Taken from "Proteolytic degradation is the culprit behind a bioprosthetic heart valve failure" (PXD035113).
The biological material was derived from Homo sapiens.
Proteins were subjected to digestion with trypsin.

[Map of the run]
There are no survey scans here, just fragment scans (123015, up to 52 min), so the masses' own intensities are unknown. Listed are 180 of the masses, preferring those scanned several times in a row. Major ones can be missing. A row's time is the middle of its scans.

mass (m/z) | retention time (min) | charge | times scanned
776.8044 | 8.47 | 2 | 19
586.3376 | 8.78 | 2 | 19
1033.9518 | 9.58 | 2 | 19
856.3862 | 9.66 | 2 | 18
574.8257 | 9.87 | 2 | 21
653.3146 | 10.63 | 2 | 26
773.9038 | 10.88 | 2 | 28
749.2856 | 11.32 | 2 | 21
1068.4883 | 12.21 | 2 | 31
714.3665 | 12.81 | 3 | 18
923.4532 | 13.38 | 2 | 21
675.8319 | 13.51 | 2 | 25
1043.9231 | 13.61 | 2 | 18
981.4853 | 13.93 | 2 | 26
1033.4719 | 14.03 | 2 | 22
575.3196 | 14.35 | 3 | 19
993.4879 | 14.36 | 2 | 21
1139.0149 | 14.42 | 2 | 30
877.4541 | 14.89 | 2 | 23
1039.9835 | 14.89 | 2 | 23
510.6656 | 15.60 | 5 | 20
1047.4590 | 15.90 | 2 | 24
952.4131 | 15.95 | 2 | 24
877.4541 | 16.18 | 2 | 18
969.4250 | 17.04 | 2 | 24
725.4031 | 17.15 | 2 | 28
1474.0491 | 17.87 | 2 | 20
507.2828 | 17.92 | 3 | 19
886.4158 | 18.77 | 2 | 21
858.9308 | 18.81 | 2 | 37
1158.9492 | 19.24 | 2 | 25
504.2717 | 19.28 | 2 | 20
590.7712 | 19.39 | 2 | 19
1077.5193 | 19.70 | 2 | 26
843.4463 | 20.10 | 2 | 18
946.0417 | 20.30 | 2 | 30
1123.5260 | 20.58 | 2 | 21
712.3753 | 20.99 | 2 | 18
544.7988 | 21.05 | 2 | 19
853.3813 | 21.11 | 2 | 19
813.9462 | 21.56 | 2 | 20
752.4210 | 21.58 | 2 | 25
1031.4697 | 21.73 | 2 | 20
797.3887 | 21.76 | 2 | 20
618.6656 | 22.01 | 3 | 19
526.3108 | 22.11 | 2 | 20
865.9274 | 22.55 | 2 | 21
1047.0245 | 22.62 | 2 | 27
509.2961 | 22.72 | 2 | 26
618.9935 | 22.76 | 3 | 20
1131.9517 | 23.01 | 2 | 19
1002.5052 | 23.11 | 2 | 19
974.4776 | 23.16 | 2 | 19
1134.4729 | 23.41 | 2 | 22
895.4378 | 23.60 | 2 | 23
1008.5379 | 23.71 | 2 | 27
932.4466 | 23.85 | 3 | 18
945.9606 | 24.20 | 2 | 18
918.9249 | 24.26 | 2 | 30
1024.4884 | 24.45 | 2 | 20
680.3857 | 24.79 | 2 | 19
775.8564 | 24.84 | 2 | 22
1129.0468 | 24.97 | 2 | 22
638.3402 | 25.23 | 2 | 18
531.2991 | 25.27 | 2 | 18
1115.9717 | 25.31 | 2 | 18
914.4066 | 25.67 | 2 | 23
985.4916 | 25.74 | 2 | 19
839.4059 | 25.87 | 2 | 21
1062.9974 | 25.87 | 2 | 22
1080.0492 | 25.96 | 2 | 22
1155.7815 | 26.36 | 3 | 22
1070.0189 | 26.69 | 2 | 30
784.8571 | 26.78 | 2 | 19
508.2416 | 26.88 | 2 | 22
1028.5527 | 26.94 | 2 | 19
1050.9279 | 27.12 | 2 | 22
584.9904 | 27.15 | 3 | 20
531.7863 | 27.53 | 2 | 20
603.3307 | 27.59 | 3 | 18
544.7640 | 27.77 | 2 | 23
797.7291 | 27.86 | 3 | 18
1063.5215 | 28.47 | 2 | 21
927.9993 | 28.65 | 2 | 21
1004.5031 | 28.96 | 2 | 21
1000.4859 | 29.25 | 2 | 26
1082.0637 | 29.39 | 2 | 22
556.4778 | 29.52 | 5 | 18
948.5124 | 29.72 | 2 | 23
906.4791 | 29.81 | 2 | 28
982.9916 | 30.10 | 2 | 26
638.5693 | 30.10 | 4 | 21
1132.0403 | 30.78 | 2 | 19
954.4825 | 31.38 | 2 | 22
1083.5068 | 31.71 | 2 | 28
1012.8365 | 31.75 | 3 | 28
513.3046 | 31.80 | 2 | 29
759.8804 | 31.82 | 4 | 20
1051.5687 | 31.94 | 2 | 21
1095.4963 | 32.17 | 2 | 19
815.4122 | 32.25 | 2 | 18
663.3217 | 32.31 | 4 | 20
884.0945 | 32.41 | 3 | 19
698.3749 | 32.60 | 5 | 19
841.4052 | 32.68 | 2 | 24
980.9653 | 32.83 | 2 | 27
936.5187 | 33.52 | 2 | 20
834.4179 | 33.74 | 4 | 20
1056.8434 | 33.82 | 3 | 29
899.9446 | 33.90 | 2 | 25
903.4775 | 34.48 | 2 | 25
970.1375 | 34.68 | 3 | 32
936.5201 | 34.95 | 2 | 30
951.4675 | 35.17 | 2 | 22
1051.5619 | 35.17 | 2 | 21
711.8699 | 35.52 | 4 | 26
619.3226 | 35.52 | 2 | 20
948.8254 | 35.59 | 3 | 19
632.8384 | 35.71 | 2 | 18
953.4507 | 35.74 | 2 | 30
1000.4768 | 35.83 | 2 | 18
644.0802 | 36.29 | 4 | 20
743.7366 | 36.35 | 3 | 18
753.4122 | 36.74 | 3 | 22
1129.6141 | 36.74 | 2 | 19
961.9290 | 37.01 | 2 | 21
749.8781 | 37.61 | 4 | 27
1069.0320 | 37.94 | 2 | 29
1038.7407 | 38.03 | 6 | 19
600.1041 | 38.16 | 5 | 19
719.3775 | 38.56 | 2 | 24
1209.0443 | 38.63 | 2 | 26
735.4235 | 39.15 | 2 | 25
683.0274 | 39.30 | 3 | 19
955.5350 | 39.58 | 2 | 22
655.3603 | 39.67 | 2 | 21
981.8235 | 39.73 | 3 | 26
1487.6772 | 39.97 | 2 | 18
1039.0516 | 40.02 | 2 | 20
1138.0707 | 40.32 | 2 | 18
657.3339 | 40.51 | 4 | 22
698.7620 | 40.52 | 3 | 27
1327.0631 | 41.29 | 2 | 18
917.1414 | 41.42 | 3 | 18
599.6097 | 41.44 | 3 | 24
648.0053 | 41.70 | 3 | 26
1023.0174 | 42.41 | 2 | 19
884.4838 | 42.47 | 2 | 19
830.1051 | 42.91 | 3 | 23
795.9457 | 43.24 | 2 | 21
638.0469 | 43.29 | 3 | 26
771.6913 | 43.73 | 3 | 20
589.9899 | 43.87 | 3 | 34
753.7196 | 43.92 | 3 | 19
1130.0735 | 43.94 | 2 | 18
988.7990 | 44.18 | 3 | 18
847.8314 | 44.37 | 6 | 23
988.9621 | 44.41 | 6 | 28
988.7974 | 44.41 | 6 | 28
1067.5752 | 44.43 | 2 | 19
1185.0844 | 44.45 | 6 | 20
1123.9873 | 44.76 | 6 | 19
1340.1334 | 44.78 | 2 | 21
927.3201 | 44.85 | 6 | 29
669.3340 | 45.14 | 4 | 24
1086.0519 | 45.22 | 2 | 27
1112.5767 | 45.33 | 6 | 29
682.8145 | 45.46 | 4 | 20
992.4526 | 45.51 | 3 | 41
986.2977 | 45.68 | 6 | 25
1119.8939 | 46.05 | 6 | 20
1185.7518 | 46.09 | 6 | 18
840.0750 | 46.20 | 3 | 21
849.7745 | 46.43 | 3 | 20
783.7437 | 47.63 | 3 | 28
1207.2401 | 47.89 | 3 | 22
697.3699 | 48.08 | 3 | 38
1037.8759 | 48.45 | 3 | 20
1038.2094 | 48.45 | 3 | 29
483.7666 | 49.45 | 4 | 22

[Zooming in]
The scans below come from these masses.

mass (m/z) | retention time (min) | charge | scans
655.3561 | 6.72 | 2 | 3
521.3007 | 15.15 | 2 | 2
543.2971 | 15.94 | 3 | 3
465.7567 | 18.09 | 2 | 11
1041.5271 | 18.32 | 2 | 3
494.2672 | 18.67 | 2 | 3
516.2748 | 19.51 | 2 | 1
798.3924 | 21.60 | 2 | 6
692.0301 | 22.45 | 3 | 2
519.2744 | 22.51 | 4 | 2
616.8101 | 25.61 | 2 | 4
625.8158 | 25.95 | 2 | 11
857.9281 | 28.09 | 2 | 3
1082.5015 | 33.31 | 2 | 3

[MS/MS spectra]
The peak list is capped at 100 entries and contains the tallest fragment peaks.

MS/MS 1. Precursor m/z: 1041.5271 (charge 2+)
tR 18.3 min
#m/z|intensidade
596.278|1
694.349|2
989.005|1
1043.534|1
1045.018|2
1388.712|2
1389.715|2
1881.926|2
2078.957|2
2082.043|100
Suggested sequence: TVHEQVGGPSLTSDLQAQSK
Est. probability: 60%
Alternative assignments: something else (40%)
Assignments:
1388.712  y14
1881.926  y18
694.349  b6
2082.043  p
1389.715  y14 isotope

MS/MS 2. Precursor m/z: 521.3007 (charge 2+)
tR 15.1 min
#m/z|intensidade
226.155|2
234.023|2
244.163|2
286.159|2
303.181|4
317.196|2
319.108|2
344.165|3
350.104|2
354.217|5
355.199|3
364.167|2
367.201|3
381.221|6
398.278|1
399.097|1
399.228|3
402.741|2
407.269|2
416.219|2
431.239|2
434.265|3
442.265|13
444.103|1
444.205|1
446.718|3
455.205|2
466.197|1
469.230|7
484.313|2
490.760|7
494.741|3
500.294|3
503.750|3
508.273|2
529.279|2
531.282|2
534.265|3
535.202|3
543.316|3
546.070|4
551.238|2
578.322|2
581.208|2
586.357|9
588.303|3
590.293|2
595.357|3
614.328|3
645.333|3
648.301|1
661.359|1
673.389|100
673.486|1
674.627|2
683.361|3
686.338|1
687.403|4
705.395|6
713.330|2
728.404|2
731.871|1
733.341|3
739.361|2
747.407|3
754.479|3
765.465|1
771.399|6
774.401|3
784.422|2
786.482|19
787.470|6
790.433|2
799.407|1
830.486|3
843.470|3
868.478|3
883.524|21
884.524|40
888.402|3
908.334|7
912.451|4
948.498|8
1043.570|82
Suggested sequence: ASPISTIQPK
Est. probability: 99%
Alternative assignments: n/a
Assignments:
244.163  y2
586.357  y5
673.389  y6
786.482  y7
883.524  y8
442.265  y8^2+
226.155  y2-H2O
355.199  y3-NH3

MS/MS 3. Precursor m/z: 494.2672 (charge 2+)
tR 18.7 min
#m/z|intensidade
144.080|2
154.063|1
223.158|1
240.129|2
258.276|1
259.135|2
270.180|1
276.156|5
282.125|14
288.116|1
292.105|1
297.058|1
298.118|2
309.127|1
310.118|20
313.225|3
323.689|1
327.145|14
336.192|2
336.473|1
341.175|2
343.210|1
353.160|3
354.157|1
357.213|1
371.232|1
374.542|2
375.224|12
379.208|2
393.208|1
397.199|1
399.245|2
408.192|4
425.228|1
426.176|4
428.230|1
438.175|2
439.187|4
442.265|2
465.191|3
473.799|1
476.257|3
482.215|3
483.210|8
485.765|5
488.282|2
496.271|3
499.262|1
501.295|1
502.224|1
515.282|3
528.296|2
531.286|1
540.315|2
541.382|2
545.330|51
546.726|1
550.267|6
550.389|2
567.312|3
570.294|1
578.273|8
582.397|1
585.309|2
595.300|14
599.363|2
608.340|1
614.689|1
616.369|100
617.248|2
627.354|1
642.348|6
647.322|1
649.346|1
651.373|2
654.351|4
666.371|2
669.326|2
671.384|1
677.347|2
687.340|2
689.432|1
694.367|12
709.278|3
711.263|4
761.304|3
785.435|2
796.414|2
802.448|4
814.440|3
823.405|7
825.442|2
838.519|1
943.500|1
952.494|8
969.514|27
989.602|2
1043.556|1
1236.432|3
Suggested sequence: (+57.02)-QWAGLVEK
Est. probability: 85%
Alternative assignments: something else (15%)
Assignments:
276.156  y2
375.224  y3
545.330  y5
616.369  y6
802.448  y7
357.213  y3-H2O
354.157  b2-H2O
426.176  b3-NH3
482.215  b4-H2O
595.300  b5-H2O
694.367  b6-H2O
823.405  b7-H2O
270.180  internal GLV
428.230  internal WAGL

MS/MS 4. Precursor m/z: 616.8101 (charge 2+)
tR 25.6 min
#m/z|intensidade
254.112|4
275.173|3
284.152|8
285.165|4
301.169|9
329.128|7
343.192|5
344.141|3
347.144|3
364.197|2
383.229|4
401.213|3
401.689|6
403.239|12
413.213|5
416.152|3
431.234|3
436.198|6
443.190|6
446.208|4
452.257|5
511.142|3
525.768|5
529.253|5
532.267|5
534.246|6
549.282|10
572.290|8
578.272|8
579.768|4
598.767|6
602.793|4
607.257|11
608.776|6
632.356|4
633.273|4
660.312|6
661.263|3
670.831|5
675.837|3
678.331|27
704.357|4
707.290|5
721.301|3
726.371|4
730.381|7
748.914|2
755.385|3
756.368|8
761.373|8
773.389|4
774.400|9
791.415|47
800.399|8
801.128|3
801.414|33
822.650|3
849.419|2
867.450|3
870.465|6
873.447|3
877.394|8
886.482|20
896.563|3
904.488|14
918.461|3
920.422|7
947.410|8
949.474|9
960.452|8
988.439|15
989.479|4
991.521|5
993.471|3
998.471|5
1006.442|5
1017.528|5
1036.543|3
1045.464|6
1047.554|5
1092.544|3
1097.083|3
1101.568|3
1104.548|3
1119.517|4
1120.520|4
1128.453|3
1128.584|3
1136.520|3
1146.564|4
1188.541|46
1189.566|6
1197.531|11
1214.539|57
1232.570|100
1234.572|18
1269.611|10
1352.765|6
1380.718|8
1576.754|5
Suggested sequence: no reliable match

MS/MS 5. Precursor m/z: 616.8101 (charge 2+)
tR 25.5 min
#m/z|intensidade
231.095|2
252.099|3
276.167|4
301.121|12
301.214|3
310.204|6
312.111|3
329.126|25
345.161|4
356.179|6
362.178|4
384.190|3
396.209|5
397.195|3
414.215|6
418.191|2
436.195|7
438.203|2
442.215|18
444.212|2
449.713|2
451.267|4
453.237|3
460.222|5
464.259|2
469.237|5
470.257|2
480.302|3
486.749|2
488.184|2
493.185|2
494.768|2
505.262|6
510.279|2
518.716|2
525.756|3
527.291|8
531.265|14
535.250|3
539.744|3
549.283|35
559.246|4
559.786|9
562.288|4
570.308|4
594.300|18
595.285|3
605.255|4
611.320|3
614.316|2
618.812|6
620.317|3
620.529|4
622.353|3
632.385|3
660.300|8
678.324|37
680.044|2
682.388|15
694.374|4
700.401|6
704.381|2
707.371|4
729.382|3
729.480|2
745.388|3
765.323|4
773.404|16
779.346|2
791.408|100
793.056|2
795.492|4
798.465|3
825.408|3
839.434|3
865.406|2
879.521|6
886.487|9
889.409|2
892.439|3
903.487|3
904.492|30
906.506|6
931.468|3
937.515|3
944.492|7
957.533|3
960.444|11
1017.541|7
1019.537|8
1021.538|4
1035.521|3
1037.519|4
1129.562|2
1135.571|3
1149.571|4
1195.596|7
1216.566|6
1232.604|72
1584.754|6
Suggested sequence: NT(-18.01)MILEIC(+57.02)TR
Est. probability: 90%
Alternative assignments: n/a
Assignments:
276.167  y2
436.195  y3
549.283  y4
678.324  y5
791.408  y6
396.209  y6^2+
904.492  y7
1035.521  y8
559.786  y9^2+
329.126  b3
442.215  b4
418.191  y3-H2O
531.265  y4-H2O
773.404  y6-H2O
886.487  y7-H2O
1017.541  y8-H2O
414.215  a4

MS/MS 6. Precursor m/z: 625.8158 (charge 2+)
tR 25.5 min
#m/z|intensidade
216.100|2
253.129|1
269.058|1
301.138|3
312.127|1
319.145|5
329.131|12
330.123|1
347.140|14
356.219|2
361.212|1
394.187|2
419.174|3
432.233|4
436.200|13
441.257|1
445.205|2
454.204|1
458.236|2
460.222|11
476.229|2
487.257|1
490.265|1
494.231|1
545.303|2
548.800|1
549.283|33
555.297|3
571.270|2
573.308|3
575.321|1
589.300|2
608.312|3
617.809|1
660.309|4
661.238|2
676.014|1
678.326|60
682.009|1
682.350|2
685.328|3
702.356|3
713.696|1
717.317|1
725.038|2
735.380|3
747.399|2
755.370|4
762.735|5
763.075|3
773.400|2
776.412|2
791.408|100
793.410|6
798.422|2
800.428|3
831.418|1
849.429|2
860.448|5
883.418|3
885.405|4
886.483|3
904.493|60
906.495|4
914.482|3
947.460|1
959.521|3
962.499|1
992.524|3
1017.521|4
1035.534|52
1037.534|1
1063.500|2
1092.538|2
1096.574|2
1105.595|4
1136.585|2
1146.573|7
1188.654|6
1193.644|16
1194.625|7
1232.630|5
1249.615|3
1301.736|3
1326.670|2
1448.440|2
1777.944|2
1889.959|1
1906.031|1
Against scan 5, the neutral mass is about 18.01 Da heavier. Shared peaks include scan 5's y3, y4, y5, y6, y7 and y8. Moved by the same mass: scan 5's b3 to 347.140, b4 to 460.222.
Suggested sequence: NTMILEIC(+57.02)TR
Est. probability: 99%
Alternative assignments: n/a
Assignments:
436.200  y3
549.283  y4
678.326  y5
791.408  y6
904.493  y7
1035.534  y8
1136.585  y9
216.100  b2
347.140  b3
460.222  b4
573.308  b5
702.356  b6
419.174  y3-NH3
660.309  y5-H2O
773.400  y6-H2O
886.483  y7-H2O
1017.521  y8-H2O
329.131  b3-H2O
555.297  b5-H2O
685.328  b6-NH3
319.145  a3
356.219  internal ILE
487.257  internal MILE
Probably co-isolated: VILGAHQEVNLEPHVQEIEVSR (4+, m/z 624.84): y4 490.265, y7 860.448, y8 959.521, y9 1096.574

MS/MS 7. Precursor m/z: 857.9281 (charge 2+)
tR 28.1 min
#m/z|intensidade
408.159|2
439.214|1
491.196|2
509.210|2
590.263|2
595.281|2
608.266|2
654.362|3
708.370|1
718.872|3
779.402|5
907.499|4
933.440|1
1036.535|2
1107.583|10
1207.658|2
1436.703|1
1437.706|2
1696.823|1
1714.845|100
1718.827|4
Suggested sequence: FMETVAEKALQEYR
Est. probability: 99%
Alternative assignments: n/a
Assignments:
595.281  y4
708.370  y5
779.402  y6
907.499  y7
1036.535  y8
1107.583  y9
654.362  y11^2+
718.872  y12^2+
408.159  b3
509.210  b4
608.266  b5
491.196  b4-H2O
590.263  b5-H2O
1714.845  p

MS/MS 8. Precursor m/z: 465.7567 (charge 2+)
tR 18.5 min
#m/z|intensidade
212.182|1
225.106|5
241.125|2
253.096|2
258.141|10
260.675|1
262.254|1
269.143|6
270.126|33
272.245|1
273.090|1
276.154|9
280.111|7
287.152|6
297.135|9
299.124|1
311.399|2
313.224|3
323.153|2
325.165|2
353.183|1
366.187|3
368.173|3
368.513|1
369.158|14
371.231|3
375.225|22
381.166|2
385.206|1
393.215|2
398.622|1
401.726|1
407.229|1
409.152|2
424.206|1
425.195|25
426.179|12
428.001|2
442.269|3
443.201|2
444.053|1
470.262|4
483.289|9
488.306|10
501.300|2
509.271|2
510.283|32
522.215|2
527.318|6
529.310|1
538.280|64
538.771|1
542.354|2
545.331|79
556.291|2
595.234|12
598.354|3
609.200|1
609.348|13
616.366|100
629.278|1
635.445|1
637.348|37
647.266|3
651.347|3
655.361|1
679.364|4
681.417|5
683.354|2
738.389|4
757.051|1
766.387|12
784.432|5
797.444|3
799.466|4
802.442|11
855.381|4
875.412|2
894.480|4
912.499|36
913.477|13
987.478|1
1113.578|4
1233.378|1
Compared with scan 3, the neutral mass is about 57.02 Da lighter. Shared peaks include that scan's y2, y3, y5, y6 and y7.
Suggested sequence: QWAGLVEK
Est. probability: 99%
Alternative assignments: n/a
Assignments:
276.154  y2
375.225  y3
488.306  y4
545.331  y5
616.366  y6
802.442  y7
401.726  y7^2+
443.201  b4
556.291  b5
655.361  b6
258.141  y2-H2O
527.318  y5-H2O
598.354  y6-H2O
784.432  y7-H2O
393.215  y7-NH3^2+
297.135  b2-H2O
368.173  b3-H2O
369.158  b3-NH3
425.195  b4-H2O
426.179  b4-NH3
538.280  b5-H2O
637.348  b6-H2O
766.387  b7-H2O
287.152  a2

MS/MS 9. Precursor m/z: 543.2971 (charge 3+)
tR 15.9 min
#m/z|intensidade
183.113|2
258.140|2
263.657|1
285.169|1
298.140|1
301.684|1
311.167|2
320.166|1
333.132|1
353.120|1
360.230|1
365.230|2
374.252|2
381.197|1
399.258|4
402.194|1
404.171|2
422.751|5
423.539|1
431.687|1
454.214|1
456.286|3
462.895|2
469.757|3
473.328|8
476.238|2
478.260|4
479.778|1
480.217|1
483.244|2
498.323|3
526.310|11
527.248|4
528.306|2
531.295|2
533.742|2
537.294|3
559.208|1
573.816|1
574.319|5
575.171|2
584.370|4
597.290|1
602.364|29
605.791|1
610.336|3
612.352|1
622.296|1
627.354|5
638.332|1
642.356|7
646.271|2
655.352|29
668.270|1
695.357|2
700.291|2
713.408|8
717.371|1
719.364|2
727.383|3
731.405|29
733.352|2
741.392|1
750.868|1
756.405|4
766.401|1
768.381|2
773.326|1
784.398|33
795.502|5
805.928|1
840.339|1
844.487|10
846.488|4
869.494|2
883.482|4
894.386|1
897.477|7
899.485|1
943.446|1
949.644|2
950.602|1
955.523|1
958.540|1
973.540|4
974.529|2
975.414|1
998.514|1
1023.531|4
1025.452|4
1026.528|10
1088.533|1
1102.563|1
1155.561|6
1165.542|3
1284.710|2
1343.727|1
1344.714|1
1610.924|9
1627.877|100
Suggested sequence: RQLQEELEEVKAR
Est. probability: 99%
Alternative assignments: n/a
Assignments:
374.252  y3
473.328  y4
602.364  y5
301.684  y5^2+
731.405  y6
844.487  y7
422.751  y7^2+
973.540  y8
1102.563  y9
1343.727  y11
285.169  b2
526.310  b4
263.657  b4^2+
655.352  b5
784.398  b6
897.477  b7
1026.528  b8
1155.561  b9
727.383  b12^2+
456.286  y4-NH3
713.408  y6-H2O
955.523  y8-H2O
478.260  y8-H2O^2+
638.332  b5-NH3
627.354  a5
756.405  a6
537.294  p-H2O^3+
1627.877  p

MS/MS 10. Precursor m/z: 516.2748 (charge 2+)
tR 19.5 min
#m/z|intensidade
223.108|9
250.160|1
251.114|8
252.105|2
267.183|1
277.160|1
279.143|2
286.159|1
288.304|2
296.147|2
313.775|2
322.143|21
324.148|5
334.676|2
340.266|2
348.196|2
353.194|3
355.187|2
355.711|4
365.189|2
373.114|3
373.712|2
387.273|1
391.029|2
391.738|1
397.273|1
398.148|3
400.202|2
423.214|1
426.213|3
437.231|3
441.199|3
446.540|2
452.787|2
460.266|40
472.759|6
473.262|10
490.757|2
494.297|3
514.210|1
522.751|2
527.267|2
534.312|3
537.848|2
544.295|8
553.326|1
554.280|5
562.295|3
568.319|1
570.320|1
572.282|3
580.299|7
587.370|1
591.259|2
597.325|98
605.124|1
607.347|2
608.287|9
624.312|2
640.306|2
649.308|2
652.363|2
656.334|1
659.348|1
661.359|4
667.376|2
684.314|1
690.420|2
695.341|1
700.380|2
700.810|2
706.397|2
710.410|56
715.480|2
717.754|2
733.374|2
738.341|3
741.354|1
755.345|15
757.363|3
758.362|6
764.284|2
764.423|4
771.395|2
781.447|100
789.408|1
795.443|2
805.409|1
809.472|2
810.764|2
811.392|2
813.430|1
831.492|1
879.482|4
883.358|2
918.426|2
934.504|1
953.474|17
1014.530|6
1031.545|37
Suggested sequence: no reliable match

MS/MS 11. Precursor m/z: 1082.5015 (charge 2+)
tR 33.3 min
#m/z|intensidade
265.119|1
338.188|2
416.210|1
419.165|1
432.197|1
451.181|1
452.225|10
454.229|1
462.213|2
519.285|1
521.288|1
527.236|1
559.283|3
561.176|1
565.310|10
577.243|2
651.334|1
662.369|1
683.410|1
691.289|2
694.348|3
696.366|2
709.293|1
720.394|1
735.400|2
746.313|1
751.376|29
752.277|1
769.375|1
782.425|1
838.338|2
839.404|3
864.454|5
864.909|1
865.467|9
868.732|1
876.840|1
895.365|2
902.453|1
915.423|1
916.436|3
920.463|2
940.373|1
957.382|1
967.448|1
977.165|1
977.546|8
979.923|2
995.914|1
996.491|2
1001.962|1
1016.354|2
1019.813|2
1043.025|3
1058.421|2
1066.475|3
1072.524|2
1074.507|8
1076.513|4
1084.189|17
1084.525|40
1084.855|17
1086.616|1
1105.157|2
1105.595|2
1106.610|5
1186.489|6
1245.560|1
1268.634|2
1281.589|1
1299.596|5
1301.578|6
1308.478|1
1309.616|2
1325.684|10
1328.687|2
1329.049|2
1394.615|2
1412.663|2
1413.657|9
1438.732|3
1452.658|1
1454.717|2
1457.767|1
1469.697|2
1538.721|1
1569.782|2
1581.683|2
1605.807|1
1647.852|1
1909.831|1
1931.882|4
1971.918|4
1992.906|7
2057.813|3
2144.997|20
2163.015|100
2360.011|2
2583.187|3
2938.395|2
Suggested sequence: AVYTC(+57.02)NEGYQLLGEINYR with an M+1 precursor
Est. probability: 90%
Alternative assignments: n/a
Assignments:
338.188  y2
452.225  y3
565.310  y4
694.348  y5
751.376  y6
864.454  y7
977.546  y8
1105.595  y9
1325.684  y11
1454.717  y12
864.909  y14^2+
915.423  y15^2+
1992.906  y16
709.293  b6
838.338  b7
895.365  b8
1058.421  b9
1186.489  b10
1412.663  b12
1469.697  b13
577.243  b5-H2O
691.289  b6-H2O
1394.615  b12-H2O
1452.658  b13-NH3
1581.683  b14-NH3
1971.918  b17-NH3
2163.015  p
1413.657  b12 isotope

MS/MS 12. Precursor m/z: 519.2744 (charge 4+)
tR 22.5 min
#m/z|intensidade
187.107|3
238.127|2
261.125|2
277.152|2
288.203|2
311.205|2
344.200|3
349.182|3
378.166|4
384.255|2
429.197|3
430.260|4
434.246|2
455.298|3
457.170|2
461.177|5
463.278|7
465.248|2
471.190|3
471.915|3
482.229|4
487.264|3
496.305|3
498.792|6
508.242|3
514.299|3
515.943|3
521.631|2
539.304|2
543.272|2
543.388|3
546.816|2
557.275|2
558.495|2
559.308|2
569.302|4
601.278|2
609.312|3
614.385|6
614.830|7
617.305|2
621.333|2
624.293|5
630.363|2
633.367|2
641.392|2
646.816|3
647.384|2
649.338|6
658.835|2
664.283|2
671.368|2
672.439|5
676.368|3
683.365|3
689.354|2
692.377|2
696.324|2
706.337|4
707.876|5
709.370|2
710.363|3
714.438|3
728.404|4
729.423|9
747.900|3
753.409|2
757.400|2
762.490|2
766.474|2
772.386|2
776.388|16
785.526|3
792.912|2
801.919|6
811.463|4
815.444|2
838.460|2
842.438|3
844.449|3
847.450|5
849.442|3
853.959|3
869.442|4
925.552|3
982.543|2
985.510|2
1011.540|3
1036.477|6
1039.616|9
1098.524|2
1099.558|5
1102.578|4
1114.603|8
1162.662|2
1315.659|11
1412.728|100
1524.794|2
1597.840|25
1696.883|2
Suggested sequence: DVYVGKPSLDRPIQAMER
Est. probability: 90%
Alternative assignments: n/a
Assignments:
844.449  y7
614.830  y10^2+
1315.659  y11
1412.728  y12
1597.840  y14
1696.883  y15
378.166  b3
982.543  y8-H2O
1098.524  y9-NH3
649.338  y11-H2O^2+
187.107  a2
569.302  internal PSLDR

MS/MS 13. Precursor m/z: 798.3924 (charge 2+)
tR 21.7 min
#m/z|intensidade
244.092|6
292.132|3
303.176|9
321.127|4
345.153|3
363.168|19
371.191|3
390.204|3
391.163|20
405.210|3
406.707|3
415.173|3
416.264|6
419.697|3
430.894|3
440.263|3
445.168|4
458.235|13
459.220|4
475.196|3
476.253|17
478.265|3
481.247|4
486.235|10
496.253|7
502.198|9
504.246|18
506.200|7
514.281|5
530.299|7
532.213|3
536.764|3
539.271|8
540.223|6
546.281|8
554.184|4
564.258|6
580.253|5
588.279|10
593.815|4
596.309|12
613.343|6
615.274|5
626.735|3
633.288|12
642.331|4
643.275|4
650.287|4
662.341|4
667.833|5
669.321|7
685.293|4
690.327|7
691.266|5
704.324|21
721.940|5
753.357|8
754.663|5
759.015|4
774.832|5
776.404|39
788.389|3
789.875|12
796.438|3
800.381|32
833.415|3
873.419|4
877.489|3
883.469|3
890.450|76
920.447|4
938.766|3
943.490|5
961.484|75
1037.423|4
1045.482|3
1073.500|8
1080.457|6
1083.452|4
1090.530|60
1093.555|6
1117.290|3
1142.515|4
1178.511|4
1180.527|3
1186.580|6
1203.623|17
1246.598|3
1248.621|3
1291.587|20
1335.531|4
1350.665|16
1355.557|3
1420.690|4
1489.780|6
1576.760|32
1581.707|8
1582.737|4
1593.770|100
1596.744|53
Suggested sequence: no reliable match

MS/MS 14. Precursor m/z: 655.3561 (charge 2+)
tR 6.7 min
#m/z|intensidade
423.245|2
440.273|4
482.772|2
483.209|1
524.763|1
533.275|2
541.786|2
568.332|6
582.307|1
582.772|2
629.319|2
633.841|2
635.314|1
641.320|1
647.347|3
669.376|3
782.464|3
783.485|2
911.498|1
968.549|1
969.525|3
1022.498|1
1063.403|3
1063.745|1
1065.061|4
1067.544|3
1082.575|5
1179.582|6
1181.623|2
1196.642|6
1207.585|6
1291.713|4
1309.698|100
Suggested sequence: LNNGEITQHRK
Est. probability: 90%
Alternative assignments: n/a
Assignments:
440.273  y3
568.332  y4
669.376  y5
782.464  y6
911.498  y7
1082.575  y9
541.786  y9^2+
641.320  b6
582.307  b10^2+
423.245  y3-NH3
533.275  y9-NH3^2+
1179.582  y10-NH3
1309.698  p

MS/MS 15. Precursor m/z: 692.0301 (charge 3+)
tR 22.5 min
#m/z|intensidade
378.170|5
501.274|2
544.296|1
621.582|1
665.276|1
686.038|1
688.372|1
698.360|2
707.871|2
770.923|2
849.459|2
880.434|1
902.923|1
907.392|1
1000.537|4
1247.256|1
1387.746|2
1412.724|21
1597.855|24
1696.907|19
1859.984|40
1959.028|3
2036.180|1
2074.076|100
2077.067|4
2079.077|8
Same neutral mass as scan 12, in a different charge state and at about the same time. Shared peaks include scan 12's b3, y12, y14 and y15.
Suggested sequence: DVYVGKPSLDRPIQAMER
Est. probability: 90%
Alternative assignments: n/a
Assignments:
1000.537  y8
1412.724  y12
770.923  y13^2+
1597.855  y14
1696.907  y15
1859.984  y16
1959.028  y17
378.170  b3
698.360  y12-NH3^2+
686.038  p-H2O^3+
2074.076  p

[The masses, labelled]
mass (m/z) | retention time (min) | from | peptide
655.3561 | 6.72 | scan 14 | LNNGEITQHRK
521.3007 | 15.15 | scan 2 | ASPISTIQPK
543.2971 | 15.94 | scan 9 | RQLQEELEEVKAR
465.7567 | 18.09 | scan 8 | QWAGLVEK
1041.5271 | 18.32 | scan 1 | TVHEQVGGPSLTSDLQAQSK (uncertain)
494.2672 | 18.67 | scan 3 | (+57.02)-QWAGLVEK
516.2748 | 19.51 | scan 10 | no label
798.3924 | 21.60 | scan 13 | no label
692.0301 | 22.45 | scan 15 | DVYVGKPSLDRPIQAMER
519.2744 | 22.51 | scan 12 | DVYVGKPSLDRPIQAMER
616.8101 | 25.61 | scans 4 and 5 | NT(-18.01)MILEIC(+57.02)TR
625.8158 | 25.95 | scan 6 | NTMILEIC(+57.02)TR
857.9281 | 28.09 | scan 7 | FMETVAEKALQEYR
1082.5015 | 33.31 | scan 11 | AVYTC(+57.02)NEGYQLLGEINYR with an M+1 precursor